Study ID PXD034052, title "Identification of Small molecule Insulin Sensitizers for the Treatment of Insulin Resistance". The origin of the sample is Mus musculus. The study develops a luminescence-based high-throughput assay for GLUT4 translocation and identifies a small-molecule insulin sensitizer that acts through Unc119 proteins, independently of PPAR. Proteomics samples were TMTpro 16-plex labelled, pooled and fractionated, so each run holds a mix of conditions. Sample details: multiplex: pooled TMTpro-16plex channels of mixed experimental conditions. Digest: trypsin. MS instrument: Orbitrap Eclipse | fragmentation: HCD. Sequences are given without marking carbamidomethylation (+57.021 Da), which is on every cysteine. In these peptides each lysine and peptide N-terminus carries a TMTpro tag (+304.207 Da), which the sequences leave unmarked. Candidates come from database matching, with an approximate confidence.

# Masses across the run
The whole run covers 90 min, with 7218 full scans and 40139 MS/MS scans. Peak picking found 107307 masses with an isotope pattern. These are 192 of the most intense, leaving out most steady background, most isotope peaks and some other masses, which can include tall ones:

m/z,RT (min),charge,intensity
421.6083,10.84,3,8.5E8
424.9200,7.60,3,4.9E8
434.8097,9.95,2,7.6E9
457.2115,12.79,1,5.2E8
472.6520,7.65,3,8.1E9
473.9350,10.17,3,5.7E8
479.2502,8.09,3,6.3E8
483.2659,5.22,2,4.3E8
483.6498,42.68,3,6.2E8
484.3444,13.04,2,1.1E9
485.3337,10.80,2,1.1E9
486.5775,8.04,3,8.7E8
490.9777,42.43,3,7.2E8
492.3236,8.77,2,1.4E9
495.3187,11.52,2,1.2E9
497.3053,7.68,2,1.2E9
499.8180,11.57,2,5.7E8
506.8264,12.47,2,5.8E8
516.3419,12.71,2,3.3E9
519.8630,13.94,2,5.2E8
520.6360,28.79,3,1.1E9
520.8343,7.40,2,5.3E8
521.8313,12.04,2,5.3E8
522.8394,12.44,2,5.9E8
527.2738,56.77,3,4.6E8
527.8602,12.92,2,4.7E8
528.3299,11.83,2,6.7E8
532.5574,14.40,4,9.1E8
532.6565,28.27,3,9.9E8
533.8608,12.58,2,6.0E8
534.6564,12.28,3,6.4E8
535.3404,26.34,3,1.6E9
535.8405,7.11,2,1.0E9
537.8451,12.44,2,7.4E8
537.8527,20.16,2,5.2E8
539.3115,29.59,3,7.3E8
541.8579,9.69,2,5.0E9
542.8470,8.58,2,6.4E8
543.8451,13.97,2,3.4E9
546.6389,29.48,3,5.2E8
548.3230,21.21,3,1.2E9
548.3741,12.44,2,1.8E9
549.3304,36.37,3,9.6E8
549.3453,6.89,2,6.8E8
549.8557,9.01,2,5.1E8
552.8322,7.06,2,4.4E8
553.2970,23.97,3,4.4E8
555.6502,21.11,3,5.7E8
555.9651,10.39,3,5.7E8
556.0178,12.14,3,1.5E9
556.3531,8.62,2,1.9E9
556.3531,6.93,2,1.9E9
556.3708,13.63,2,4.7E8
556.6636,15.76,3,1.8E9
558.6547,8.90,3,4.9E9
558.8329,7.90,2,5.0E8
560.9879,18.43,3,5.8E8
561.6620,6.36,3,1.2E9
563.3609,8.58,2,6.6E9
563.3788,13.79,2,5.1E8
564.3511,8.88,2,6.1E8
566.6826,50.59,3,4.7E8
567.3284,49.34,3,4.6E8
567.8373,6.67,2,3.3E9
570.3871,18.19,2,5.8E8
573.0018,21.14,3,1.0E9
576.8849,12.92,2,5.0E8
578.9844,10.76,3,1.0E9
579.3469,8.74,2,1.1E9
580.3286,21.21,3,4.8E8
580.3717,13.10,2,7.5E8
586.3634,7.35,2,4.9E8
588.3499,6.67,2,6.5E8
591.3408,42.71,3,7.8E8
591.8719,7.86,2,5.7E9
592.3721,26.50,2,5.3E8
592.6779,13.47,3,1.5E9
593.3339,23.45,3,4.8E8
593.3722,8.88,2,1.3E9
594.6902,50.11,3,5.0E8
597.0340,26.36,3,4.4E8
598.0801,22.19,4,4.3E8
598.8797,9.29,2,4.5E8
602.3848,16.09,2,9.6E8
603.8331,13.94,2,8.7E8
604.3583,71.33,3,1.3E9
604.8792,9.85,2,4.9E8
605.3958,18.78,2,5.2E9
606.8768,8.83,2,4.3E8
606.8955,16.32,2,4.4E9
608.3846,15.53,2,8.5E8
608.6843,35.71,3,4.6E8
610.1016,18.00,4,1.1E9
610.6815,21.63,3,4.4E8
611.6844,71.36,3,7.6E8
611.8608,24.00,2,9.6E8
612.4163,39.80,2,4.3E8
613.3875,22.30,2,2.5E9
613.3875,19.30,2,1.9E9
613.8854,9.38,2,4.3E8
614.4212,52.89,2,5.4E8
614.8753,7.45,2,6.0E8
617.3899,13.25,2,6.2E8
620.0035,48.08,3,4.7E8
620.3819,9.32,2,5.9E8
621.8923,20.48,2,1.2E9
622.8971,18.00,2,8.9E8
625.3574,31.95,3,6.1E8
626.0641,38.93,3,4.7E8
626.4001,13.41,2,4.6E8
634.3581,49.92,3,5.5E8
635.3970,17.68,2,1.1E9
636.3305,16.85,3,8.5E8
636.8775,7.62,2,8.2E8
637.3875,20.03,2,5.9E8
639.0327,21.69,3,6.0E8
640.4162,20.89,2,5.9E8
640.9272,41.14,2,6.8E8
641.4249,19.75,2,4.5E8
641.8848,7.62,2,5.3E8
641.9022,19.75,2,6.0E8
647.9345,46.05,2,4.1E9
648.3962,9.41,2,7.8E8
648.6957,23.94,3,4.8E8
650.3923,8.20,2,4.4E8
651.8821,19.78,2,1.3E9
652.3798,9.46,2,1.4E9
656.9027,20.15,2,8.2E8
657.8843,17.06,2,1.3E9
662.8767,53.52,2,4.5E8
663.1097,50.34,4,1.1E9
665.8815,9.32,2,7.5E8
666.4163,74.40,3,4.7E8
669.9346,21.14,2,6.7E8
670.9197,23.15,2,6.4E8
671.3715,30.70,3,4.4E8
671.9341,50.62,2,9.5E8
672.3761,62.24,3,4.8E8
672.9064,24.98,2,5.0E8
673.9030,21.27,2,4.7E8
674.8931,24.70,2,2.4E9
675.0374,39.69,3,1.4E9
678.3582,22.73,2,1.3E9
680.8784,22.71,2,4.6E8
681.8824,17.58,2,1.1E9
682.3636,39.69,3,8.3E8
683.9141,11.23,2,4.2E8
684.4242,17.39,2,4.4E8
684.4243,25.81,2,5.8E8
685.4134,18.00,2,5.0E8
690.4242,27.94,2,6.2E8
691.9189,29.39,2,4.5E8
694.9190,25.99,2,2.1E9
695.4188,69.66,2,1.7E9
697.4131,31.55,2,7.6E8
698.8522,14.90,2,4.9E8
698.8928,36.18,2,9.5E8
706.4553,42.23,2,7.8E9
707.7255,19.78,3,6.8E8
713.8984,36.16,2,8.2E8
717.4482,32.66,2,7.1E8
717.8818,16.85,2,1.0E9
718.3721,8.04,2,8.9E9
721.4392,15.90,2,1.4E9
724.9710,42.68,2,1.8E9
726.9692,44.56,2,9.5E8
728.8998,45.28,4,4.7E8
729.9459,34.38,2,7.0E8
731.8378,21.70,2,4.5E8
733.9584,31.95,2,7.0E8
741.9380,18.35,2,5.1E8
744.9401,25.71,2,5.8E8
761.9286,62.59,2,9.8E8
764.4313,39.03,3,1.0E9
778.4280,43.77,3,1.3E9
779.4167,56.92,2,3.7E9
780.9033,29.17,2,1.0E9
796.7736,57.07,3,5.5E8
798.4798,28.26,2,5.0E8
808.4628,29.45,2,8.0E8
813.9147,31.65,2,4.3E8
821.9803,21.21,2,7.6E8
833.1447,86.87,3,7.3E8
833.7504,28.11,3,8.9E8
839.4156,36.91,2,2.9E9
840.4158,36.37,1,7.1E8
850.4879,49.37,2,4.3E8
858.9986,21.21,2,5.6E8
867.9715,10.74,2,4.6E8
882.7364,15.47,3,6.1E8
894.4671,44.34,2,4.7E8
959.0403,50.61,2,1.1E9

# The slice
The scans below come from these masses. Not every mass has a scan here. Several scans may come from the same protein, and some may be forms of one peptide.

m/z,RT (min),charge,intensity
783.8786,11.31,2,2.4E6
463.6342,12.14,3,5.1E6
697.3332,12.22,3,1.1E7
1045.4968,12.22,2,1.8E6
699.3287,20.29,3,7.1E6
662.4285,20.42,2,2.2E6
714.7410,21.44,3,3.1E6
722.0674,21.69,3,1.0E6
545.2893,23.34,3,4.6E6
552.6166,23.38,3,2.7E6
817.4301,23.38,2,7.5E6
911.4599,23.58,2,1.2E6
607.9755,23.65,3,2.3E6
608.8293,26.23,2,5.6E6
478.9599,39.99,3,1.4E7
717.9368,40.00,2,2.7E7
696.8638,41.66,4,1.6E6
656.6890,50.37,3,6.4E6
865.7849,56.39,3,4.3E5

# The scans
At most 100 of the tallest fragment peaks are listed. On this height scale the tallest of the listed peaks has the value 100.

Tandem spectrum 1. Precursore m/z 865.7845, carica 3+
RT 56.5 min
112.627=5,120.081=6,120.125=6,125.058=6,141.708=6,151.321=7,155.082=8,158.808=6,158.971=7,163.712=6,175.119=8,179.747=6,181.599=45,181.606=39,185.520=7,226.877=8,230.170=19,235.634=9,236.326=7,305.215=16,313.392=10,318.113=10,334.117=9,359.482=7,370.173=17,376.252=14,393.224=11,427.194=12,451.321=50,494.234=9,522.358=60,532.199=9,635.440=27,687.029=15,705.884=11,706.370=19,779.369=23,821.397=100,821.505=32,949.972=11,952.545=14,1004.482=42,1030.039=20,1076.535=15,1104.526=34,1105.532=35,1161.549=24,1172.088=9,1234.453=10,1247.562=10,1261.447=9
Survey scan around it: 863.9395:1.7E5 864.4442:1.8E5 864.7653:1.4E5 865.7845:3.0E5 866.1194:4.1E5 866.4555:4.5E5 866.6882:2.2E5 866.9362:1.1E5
Peak annotations:
y1 451.321
y2 522.358
y3 635.440
y5 821.505
y6 952.545
b1 376.252
b4 706.370
b5 821.397
b7 1104.526
b8 1161.549
a7 1076.535
int(GP) 155.082
int(MGE) 318.113
int(PSGQ) 370.173
intact tag 305.215
b7 isotope 1105.532
ID: ATNDDPWGPSGQLMGEIAK (prob. 99%)
Source protein: Clathrin interactor 1 (Clint1, Q99KN9)

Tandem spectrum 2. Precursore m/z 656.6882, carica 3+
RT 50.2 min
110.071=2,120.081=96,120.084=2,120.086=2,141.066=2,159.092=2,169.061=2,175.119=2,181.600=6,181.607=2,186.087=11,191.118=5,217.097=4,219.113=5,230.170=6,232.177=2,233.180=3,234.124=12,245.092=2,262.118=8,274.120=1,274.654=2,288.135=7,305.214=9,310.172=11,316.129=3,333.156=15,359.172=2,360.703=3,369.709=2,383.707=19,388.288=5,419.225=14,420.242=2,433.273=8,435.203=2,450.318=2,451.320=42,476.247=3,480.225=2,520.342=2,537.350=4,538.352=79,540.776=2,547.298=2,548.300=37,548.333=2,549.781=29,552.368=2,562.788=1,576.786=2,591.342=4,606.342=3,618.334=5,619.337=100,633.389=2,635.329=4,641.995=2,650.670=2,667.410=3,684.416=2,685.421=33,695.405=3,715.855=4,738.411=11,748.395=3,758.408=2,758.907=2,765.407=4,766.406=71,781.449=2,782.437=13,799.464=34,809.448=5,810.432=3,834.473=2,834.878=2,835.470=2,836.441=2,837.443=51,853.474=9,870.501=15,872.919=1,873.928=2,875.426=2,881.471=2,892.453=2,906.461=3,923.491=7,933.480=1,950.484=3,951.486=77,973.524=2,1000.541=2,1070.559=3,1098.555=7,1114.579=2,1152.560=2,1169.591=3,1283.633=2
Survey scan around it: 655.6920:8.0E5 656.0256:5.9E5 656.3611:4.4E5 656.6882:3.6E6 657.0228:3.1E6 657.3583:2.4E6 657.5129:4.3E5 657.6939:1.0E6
Peak annotations:
y1 451.320
y2 538.352
y3 685.421
y4 799.464
y5 870.501
b1 433.273
b2 548.300
b3 619.337
b4 766.406
b5 837.443
b6 951.486
b7 1098.555
b8 1169.591
b9 1283.633
y2-H2O 520.342
y3-H2O 667.410
y4-H2O 781.449
y4-NH3 782.437
y5-NH3 853.474
y6-NH3 1000.541
y7-NH3 1114.579
b4-H2O 748.395
b6-H2O 933.480
b8-NH3 1152.560
a3 591.342
a4 738.411
a5 809.448
a6 923.491
a7 1070.559
int(AN) 186.087
int(AF-CO) 191.118
int(AF) 219.113
int(NF-CO) 234.124
int(NF) 262.118
int(FAN) 333.156
int(FANF) 480.225
immonium F 120.081
intact tag 305.214
ID: QDAFANFANFSK (prob. 99%)
Source protein: Clathrin interactor 1 (Clint1, Q99KN9)

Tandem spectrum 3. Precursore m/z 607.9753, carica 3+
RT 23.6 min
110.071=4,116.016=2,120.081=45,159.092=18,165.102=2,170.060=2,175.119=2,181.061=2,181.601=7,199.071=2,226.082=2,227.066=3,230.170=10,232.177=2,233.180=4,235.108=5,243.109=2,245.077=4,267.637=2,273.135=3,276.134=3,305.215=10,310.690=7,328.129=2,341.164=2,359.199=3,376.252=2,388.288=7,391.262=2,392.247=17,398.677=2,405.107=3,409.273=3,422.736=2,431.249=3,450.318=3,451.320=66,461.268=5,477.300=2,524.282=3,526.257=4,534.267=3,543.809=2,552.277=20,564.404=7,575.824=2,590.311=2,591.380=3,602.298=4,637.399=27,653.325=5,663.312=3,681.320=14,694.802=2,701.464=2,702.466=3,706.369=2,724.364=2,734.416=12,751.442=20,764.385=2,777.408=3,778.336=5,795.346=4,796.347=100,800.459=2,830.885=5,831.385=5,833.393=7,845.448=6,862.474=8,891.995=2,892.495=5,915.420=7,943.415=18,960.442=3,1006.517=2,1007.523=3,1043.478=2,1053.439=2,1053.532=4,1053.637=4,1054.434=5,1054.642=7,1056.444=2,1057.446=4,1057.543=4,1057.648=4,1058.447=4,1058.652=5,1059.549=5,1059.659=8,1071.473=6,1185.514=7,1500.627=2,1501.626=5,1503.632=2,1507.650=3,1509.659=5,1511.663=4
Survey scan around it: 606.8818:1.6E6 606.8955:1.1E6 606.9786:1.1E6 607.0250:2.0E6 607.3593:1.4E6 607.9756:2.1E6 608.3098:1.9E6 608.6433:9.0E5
Peak annotations:
y1 451.320
y2 637.399
y3 751.442
b1 392.247
b2 552.277
b3 681.320
b4 796.347
b5 943.415
b6 1071.473
b7 1185.514
y2-NH3^2+ 310.690
y3-NH3 734.416
y4-NH3 862.474
b2-H2O 534.267
b3-H2O 663.312
b4-H2O 778.336
a2 524.282
a3 653.325
a5 915.420
a6 1043.478
parent-NH3^3+ 602.298
int(ED-H2O) 227.066
int(QN) 243.109
int(ED) 245.077
int(FQ) 276.134
int(CED) 405.107
immonium F 120.081
immonium W 159.092
intact tag 305.215
ID: SCEDFQNWK (prob. 99%)
Source protein: E3 ubiquitin-protein ligase RNF31 (Rnf31, Q924T7)

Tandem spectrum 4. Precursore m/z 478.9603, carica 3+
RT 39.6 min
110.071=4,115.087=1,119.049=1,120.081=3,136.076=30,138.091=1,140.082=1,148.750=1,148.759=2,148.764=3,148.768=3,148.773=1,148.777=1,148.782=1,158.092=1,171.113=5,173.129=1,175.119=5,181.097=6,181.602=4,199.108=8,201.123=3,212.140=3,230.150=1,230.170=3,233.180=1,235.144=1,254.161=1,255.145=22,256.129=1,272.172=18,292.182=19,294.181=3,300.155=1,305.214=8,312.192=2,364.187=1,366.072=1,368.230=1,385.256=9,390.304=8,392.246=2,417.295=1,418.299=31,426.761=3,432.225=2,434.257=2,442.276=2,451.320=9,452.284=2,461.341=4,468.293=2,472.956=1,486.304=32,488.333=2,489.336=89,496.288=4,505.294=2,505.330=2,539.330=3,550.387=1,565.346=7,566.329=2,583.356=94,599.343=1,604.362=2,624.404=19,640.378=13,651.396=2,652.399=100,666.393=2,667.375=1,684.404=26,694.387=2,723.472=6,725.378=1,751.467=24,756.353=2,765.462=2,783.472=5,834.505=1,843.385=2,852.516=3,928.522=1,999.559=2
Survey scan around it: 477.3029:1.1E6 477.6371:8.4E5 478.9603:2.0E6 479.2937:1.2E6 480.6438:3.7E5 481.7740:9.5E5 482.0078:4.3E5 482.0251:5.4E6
Peak annotations:
y1 175.119
y2 272.172
y3 385.256
y4 486.304
y5 583.356
y5^2+ 292.182
y6 684.404
y7 783.472
b1 418.299
b2 489.336
b3 652.399
b4 751.467
b5 852.516
y1-NH3 158.092
y2-H2O 254.161
y2-NH3 255.145
y3-NH3 368.230
y4-H2O 468.293
y4-NH3^2+ 235.144
y5-H2O 565.346
y5-NH3 566.329
y6-H2O 666.393
y6-NH3 667.375
y7-H2O 765.462
y8-H2O 928.522
y9-H2O 999.559
b5-H2O 834.505
a1 390.304
a2 461.341
a3 624.404
a4 723.472
parent-H2O^3+ 472.956
int(TP-CO) 171.113
int(VT-CO) 173.129
int(TP-H2O) 181.097
int(TP) 199.108
int(VT) 201.123
int(PTI-H2O) 294.181
int(TPT) 300.155
int(PTI) 312.192
int(YVT) 364.187
immonium Y 136.076
intact tag 305.214
ID: LAYVTPTIPR (prob. 99%)
Source protein: Protein phosphatase 1 regulatory subunit 12A (Ppp1r12a, Q9DBR7)

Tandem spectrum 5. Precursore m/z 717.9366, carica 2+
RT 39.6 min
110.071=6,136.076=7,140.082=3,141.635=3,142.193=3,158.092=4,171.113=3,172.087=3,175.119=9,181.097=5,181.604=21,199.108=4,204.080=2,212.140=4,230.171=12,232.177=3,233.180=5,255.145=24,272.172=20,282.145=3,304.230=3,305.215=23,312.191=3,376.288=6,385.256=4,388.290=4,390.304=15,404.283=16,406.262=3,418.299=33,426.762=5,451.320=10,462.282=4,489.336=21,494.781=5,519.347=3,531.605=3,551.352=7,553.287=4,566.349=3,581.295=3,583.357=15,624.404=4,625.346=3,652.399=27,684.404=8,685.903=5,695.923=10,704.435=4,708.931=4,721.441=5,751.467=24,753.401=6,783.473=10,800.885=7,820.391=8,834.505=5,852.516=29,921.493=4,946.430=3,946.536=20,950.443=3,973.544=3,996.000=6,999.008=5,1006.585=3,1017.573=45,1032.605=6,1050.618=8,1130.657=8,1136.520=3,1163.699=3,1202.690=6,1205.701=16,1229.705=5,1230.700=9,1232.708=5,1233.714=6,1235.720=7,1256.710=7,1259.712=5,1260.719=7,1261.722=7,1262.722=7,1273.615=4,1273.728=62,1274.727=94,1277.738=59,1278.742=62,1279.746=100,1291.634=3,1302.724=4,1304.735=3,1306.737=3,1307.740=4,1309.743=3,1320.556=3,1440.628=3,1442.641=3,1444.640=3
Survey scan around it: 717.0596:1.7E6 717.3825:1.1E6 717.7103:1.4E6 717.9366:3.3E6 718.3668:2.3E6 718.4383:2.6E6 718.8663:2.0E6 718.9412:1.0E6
Same neutral mass as scan 4, at another charge and at about the same time. The peaks in common include scan 4's b4, b5, y1, y2, y3, y5, y6 and y7.
Peak annotations:
y1 175.119
y2 272.172
y3 385.256
y5 583.357
y6 684.404
y7 783.473
y8 946.536
y9 1017.573
b1 418.299
b2 489.336
b3 652.399
b4 751.467
b5 852.516
b7 1050.618
b8 1163.699
y1-NH3 158.092
y2-NH3 255.145
b5-H2O 834.505
b7-H2O 1032.605
a1 390.304
a3 624.404
parent-H2O^2+ 708.931
int(PTI) 312.191
immonium Y 136.076
intact tag 305.215
ID: LAYVTPTIPR (prob. 99%)
Source protein: Protein phosphatase 1 regulatory subunit 12A (Ppp1r12a, Q9DBR7)

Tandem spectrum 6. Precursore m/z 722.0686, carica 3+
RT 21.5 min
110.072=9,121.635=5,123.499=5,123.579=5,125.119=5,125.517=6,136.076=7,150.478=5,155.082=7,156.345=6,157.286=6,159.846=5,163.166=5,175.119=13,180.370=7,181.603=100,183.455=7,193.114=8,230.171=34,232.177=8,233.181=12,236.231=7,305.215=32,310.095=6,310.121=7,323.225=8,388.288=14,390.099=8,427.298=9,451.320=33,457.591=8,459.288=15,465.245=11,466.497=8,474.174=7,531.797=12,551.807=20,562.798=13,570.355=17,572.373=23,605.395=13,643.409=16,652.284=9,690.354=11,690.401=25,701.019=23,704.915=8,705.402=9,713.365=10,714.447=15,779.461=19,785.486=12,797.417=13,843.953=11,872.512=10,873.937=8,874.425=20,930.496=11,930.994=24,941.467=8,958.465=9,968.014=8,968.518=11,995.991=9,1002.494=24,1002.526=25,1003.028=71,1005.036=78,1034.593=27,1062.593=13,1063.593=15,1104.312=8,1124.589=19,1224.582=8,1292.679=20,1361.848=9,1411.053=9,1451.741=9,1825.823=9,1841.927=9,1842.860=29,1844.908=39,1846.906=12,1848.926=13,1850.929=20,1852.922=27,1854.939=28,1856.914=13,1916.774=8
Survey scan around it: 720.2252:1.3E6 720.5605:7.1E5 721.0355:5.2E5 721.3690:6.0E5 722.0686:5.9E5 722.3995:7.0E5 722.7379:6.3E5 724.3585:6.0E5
Peak annotations:
y1 451.320
y4 779.461
y7 1124.589
y7^2+ 562.798
y9 1292.679
y10^2+ 690.354
b2 459.288
b3 572.373
b4 643.409
b5 714.447
b6 785.486
b7 872.512
intact tag 305.215
ID: PGLAAASPAPPEAQEK with a sodium ion in place of a proton (+21.982 Da) (unlocalised) (prob. 90%)
Source protein: Cytochrome c oxidase copper chaperone (Cox17, P56394)

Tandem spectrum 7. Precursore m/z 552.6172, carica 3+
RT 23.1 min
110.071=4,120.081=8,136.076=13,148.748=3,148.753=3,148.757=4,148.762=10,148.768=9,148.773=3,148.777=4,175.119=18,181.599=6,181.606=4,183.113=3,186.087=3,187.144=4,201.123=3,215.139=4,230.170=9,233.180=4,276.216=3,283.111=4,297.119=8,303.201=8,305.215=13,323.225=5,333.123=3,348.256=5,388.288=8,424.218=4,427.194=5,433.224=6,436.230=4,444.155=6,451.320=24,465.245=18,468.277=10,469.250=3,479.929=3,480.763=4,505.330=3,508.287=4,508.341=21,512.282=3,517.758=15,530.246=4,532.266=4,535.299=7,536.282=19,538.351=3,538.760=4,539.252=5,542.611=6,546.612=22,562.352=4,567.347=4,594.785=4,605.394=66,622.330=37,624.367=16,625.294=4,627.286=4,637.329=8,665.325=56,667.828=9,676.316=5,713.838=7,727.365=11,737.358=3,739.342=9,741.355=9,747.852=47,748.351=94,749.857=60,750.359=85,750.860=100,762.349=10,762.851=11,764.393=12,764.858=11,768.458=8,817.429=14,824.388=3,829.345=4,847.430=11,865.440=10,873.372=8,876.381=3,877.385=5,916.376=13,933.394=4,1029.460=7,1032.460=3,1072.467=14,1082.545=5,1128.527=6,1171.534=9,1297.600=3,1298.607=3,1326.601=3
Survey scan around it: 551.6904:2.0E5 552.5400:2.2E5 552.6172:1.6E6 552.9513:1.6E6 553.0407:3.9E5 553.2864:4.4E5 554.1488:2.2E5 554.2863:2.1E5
Peak annotations: none made
ID: none found

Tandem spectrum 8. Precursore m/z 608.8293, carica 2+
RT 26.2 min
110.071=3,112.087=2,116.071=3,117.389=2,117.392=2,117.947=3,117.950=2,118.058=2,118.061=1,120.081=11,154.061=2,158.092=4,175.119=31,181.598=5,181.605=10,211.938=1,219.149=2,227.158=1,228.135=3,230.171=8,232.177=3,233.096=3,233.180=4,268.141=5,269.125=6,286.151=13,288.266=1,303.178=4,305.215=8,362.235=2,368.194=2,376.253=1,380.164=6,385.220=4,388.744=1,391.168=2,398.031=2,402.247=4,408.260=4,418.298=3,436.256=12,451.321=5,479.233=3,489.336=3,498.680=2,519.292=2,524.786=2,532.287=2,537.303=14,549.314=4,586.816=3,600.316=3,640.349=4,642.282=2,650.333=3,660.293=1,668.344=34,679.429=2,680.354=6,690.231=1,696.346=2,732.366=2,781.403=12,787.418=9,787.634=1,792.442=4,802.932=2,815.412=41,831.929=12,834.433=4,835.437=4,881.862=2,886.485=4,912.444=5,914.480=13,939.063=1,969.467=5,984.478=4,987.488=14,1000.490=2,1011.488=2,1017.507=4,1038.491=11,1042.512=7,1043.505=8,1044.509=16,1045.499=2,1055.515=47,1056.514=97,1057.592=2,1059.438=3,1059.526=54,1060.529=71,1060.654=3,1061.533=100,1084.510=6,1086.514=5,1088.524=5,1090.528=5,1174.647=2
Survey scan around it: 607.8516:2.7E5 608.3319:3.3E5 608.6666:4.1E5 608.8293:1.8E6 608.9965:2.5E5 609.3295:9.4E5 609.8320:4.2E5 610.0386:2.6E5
Peak annotations:
y1 175.119
y2 303.178
y3 402.247
y4 549.314
y5 680.354
y6 781.403
b1 436.256
b2 537.303
b3 668.344
b4 815.412
b5 914.480
y1-NH3 158.092
y2-NH3 286.151
y3-NH3 385.220
y4-NH3 532.287
b2-H2O 519.292
b3-H2O 650.333
a1 408.260
a3 640.349
a4 787.418
a5 886.485
parent-NH3^2+ 600.316
int(TMF) 380.164
int(TMFV) 479.233
immonium R-NH3 112.087
immonium F 120.081
intact tag 305.215
ID: MTMFVQR (prob. 99%)
Source protein: X-ray repair cross-complementing protein 5 (Xrcc5, P27641)

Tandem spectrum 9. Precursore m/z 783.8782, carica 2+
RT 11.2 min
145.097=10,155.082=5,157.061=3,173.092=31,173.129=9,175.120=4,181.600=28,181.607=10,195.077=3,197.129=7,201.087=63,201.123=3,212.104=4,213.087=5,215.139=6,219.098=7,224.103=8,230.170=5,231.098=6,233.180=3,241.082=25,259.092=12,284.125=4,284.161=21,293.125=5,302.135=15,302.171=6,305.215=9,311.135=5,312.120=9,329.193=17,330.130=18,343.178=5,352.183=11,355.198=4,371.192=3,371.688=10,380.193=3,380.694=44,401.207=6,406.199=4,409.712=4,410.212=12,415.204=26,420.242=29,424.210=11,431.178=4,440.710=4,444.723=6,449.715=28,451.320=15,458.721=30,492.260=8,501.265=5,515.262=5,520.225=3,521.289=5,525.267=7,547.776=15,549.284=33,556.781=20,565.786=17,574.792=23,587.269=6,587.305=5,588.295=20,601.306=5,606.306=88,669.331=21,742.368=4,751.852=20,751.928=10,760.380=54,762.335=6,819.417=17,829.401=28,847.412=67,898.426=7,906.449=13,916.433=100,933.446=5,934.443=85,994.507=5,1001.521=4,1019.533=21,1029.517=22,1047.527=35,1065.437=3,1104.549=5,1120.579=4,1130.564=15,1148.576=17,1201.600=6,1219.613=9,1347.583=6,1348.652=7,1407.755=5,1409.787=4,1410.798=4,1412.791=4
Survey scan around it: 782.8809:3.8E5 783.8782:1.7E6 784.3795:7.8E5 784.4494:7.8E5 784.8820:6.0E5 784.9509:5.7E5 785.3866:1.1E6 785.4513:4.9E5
Peak annotations:
y2 219.098
y5 520.225
b1 420.242
b2 549.284
b3 606.306
b5 760.380
b6 847.412
b7 934.443
b8 1047.527
b9 1148.576
b10 1219.613
b11 1348.652
y2-H2O 201.087
y3-H2O 330.130
b3-H2O 588.295
b5-H2O 742.368
b6-H2O 829.401
b7-H2O 916.433
b8-H2O 1029.517
b9-H2O 1130.564
b10-H2O 1201.600
a2 521.289
a6 819.417
a7 906.449
a8 1019.533
a9 1120.579
int(TA-CO) 145.097
int(GP) 155.082
int(TA) 173.092
int(SI-CO) 173.129
int(IT-H2O) 197.129
int(SI) 201.123
int(GPG) 212.104
int(IT) 215.139
int(EE-CO) 231.098
int(EE-H2O) 241.082
int(EE) 259.092
int(EGP) 284.125
int(SIT-H2O) 284.161
int(TAE) 302.135
int(SIT) 302.171
int(TAEE) 431.178
intact tag 305.215
ID: DEGPGSSITAEEA (prob. 99%)
Source protein: X-ray repair cross-complementing protein 5 (Xrcc5, P27641)

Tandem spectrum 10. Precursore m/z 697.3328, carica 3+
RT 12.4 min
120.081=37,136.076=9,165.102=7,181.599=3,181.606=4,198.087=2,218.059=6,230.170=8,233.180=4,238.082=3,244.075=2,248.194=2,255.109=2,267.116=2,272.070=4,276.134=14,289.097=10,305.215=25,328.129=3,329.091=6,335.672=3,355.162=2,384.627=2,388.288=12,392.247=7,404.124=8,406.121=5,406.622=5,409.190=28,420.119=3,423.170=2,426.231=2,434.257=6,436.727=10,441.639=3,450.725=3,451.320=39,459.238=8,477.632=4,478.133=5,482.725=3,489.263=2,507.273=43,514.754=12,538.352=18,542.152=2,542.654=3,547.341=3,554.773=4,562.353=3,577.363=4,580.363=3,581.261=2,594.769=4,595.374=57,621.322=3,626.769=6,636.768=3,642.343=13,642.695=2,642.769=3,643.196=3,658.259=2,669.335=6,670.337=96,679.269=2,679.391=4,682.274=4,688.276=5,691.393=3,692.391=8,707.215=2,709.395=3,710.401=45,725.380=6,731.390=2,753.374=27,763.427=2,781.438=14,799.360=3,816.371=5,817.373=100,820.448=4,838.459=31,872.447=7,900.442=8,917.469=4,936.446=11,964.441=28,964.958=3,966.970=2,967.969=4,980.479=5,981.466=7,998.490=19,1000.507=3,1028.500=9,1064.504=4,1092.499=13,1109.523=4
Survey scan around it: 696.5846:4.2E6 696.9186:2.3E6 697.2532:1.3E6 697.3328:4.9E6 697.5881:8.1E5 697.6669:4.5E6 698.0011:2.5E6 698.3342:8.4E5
Peak annotations:
y1 451.320
y2 538.352
y3 595.374
y4 710.401
y5 781.438
y6 838.459
y7 998.490
b1 392.247
b2 507.273
b3 670.337
b4 817.373
b5 964.441
b6 1092.499
y3-H2O 577.363
y4-H2O 692.391
y5-H2O 763.427
y6-H2O 820.448
y7-H2O 980.479
y7-NH3 981.466
y8-NH3 1109.523
y8-H2O^2+ 554.773
b2-H2O 489.263
b4-CH4SO 753.374
b4-H2O 799.360
b5-CH4SO 900.442
b6-CH4SO 1028.500
a3 642.343
a5 936.446
a6 1064.504
int(CG) 218.059
int(FQ) 276.134
int(QC) 289.097
int(CGAD) 404.124
int(M(+15.99)FQ) 423.170
immonium F 120.081
immonium Y 136.076
intact tag 305.215
ID: SDYM(+15.99)FQCGADGSK (prob. 99%)
Source protein: Glutathione synthetase (Gss, P51855)

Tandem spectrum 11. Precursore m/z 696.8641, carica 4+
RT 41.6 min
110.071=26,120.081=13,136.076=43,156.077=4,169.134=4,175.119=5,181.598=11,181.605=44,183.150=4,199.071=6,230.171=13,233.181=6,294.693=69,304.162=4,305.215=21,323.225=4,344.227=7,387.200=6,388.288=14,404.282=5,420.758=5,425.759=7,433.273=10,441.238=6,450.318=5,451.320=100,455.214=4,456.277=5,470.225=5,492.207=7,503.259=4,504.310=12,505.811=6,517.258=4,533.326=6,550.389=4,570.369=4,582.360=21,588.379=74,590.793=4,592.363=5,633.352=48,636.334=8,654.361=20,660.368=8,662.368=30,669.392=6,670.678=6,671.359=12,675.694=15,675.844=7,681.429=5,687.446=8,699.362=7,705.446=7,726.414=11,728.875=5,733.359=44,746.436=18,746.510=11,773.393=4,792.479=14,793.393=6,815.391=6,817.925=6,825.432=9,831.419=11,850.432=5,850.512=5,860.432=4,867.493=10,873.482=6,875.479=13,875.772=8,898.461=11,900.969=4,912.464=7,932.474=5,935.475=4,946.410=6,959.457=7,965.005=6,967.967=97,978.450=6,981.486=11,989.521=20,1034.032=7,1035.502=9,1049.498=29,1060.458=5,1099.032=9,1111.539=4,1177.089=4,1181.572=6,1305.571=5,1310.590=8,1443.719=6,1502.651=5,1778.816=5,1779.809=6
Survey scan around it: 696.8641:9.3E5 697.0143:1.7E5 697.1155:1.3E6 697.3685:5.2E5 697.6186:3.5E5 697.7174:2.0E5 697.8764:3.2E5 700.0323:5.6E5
Peak annotations: none made
ID: unassigned

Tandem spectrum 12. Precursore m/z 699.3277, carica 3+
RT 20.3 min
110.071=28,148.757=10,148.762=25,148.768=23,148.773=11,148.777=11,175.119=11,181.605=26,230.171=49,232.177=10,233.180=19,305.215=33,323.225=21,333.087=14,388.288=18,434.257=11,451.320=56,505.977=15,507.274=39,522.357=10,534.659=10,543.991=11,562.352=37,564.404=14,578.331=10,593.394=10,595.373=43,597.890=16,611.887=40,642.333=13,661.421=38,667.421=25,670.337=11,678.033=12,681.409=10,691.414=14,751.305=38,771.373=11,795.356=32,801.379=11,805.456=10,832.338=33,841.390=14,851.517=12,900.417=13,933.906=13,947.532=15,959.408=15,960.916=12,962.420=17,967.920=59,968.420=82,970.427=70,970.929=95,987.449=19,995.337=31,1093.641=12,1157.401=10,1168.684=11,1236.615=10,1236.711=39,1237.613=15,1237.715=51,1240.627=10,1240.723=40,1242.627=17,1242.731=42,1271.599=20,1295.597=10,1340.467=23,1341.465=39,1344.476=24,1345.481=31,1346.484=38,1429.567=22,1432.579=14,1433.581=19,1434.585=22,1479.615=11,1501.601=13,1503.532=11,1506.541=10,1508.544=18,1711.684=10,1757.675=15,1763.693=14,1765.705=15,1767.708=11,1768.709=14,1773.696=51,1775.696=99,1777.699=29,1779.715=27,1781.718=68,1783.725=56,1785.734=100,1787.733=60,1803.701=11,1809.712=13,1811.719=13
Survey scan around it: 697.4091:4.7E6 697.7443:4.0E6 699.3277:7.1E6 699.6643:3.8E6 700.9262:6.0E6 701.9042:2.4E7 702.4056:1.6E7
Peak annotations: none made
ID: not identified

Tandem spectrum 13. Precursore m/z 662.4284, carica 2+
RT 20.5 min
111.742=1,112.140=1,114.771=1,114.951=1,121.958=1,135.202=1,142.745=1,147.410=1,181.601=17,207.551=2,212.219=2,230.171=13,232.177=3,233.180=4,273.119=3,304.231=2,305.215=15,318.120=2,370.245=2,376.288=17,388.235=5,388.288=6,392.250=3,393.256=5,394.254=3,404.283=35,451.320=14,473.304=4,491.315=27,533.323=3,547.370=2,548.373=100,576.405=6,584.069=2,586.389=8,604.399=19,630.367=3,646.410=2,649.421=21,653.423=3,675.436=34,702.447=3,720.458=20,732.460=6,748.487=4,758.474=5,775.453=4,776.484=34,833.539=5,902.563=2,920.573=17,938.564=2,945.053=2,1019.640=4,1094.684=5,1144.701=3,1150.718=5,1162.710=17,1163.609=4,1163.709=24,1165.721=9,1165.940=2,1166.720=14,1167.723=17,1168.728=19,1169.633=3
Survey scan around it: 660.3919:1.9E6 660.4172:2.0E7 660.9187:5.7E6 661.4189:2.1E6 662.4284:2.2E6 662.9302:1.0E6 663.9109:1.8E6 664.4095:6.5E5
Peak annotations:
y1 451.320
y2 548.373
y3 649.421
y4 720.458
y5 833.539
y6 920.573
b1 404.283
b2 491.315
b3 604.399
b4 675.436
b5 776.484
y4-H2O 702.447
y6-H2O 902.563
b2-H2O 473.304
b3-H2O 586.389
b5-H2O 758.474
a1 376.288
a3 576.405
a5 748.487
parent-H2O^2+ 653.423
intact tag 305.215
ID: VSIATPK (prob. 99%)
Source protein: Pleckstrin homology domain-containing family A member 2 (Plekha2, Q9ERS5)

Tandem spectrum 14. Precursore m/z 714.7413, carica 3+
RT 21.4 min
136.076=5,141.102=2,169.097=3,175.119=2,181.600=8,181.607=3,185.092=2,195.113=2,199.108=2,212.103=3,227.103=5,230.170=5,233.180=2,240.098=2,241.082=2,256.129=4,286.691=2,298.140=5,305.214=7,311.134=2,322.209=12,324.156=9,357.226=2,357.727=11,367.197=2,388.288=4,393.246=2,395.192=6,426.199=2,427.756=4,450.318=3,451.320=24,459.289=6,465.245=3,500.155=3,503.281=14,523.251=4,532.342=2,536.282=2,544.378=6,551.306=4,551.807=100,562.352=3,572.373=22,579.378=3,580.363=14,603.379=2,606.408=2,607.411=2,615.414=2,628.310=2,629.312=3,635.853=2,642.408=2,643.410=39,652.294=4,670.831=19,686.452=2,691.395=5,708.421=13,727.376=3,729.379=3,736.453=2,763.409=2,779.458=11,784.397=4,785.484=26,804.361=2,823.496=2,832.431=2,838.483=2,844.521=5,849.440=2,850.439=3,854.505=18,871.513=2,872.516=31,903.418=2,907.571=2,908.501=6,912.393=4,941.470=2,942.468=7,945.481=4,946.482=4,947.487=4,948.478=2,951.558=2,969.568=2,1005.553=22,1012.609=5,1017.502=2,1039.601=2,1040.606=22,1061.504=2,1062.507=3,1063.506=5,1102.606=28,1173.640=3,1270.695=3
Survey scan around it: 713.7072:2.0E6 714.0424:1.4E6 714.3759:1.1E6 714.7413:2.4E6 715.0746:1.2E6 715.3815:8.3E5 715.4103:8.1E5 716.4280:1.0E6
Against scan 6, the neutral mass is about 21.98 Da lighter. Shared peaks include that scan's b2, b3, b4, b6, b7, y1 and y4. Shifted by that mass, divided by the ion's charge: that scan's y7 to 1102.606, y7^2+ to 551.807, y9 to 1270.695.
Peak annotations:
y1 451.320
y2 580.363
y3 708.421
y4 779.458
y5 908.501
y6 1005.553
y6^2+ 503.281
y7 1102.606
y7^2+ 551.807
y8 1173.640
y9 1270.695
y9^2+ 635.853
b2 459.289
b3 572.373
b4 643.410
b6 785.484
b7 872.516
b8 969.568
b9 1040.606
y2-H2O 562.352
y3-NH3 691.395
b7-H2O 854.505
b8-H2O 951.558
a3 544.378
a4 615.414
a7 844.521
a9 1012.609
int(PA-CO) 141.102
int(PA) 169.097
int(SP) 185.092
int(PP) 195.113
int(PE-CO) 199.108
int(PE) 227.103
int(ASP) 256.129
int(PEA) 298.140
int(PPE) 324.156
int(APPE) 395.192
int(PEAQ) 426.199
int(PPEAQ) 523.251
int(PPEAQE) 652.294
intact tag 305.214
ID: PGLAAASPAPPEAQEK (prob. 99%)
Source protein: Cytochrome c oxidase copper chaperone (Cox17, P56394)

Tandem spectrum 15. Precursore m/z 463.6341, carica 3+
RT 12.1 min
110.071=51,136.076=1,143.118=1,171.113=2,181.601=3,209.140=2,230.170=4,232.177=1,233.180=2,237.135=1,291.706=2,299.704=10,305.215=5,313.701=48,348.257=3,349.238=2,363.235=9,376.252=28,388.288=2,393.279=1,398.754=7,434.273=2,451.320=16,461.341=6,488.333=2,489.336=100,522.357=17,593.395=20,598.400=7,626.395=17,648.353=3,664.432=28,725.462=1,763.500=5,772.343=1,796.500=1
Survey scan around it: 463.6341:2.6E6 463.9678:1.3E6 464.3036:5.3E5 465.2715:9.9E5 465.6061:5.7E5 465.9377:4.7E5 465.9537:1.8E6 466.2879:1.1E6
Peak annotations:
y1 451.320
y2 522.357
y3 593.395
y4 664.432
y5 763.500
b1 376.252
b2 489.336
b3 626.395
b3^2+ 313.701
b4 725.462
b4^2+ 363.235
b5 796.500
b5^2+ 398.754
b6^2+ 434.273
a1 348.257
a2 461.341
a3 598.400
int(VA-CO) 143.118
int(VA) 171.113
int(HV-CO) 209.140
int(HV) 237.135
immonium H 110.071
intact tag 305.215
ID: ALHVAAAK (prob. 99%)
Source protein: Protein phosphatase 1 regulatory subunit 12A (Ppp1r12a, Q9DBR7) (or a close relative)

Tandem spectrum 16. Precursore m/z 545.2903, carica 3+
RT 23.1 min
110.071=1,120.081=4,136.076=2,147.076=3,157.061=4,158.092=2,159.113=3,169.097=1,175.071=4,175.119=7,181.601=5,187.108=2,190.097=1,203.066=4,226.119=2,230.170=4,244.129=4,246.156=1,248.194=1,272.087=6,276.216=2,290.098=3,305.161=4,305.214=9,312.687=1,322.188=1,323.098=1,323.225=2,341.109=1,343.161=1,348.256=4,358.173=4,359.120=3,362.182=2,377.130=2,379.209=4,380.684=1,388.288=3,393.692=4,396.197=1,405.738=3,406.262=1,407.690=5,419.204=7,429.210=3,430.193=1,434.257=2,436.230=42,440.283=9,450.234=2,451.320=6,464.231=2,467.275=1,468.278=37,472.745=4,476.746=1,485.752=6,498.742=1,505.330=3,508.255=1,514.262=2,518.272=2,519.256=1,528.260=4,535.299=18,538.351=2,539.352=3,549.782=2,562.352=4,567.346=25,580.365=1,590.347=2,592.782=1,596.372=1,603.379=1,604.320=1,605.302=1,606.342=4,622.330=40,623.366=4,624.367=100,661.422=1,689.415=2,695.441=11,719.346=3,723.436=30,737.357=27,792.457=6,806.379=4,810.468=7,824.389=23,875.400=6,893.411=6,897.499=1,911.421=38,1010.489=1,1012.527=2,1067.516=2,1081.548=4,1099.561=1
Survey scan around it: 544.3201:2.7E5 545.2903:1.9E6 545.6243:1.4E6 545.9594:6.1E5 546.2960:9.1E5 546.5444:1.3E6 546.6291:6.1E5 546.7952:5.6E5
Peak annotations:
y1 175.119
y2 322.188
y3 379.209
y4 436.230
y5 535.299
y6 622.330
y7 737.357
y8 824.389
y9 911.421
y10 1010.489
y11 1067.516
b1 468.278
b2 567.346
b3 624.367
b4 723.436
b5 810.468
b6 897.499
b7 1012.527
b8 1099.561
y1-NH3 158.092
y2-NH3 305.161
y3-NH3 362.182
y4-NH3 419.204
y5-NH3 518.272
y6-H2O 604.320
y6-NH3 605.302
y7-H2O 719.346
y8-H2O 806.379
y9-H2O 893.411
b5-H2O 792.457
b8-H2O 1081.548
a1 440.283
a2 539.352
a3 596.372
a4 695.441
int(SS-CO) 147.076
int(SS-H2O) 157.061
int(VS-CO) 159.113
int(VS-H2O) 169.097
int(SS) 175.071
int(VS) 187.108
int(SD) 203.066
int(GVS-H2O) 226.119
int(GVS) 244.129
int(SSD-H2O) 272.087
int(SSD) 290.098
int(SSDS) 377.130
immonium F 120.081
immonium Y 136.076
intact tag 305.214
ID: YVGVSSDSVGGFR (prob. 99%)
Source protein: Clathrin interactor 1 (Clint1, Q99KN9)

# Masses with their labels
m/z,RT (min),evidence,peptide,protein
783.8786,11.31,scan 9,DEGPGSSITAEEA,Xrcc5
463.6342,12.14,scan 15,ALHVAAAK,Ppp1r12a (or a close relative)
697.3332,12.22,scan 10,SDYM(+15.99)FQCGADGSK,Gss
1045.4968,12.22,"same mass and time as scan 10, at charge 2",SDYM(+15.99)FQCGADGSK,Gss
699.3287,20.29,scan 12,unknown,-
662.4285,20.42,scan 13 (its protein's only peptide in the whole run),VSIATPK,Plekha2 (rests on one peptide)
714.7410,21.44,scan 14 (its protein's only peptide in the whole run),PGLAAASPAPPEAQEK,Cox17 (rests on one peptide)
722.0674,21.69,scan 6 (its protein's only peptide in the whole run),"PGLAAASPAPPEAQEK and a sodium ion in place of a proton (+21.982 Da), position not fixed by the fragments",Cox17 (rests on one peptide)
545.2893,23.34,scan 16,YVGVSSDSVGGFR,Clint1
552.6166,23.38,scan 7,unknown,-
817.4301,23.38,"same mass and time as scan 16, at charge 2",YVGVSSDSVGGFR,Clint1
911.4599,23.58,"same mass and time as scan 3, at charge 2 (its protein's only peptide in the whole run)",SCEDFQNWK,Rnf31 (rests on one peptide)
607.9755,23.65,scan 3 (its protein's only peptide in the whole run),SCEDFQNWK,Rnf31 (rests on one peptide)
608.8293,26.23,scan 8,MTMFVQR,Xrcc5
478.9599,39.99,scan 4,LAYVTPTIPR,Ppp1r12a
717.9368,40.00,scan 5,LAYVTPTIPR,Ppp1r12a
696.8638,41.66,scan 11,unknown,-
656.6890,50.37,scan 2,QDAFANFANFSK,Clint1
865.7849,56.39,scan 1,ATNDDPWGPSGQLMGEIAK,Clint1

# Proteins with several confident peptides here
- Scans 1, 2 and 16: 3 peptides of Clathrin interactor 1 (Clint1, Q99KN9). These scans cover residues 39-57, 167-179 and 620-631 of its 631 residues.
- Scans 4, 5 and 15: 2 peptides of Protein phosphatase 1 regulatory subunit 12A (Ppp1r12a, Q9DBR7). These scans cover residues 202-209 and 494-503 of its 1029 residues. 1 of the peptides could also come from a close relative.
- Scans 8 and 9: 2 peptides of X-ray repair cross-complementing protein 5 (Xrcc5, P27641). These scans cover residues 38-44 and 690-702 of its 732 residues.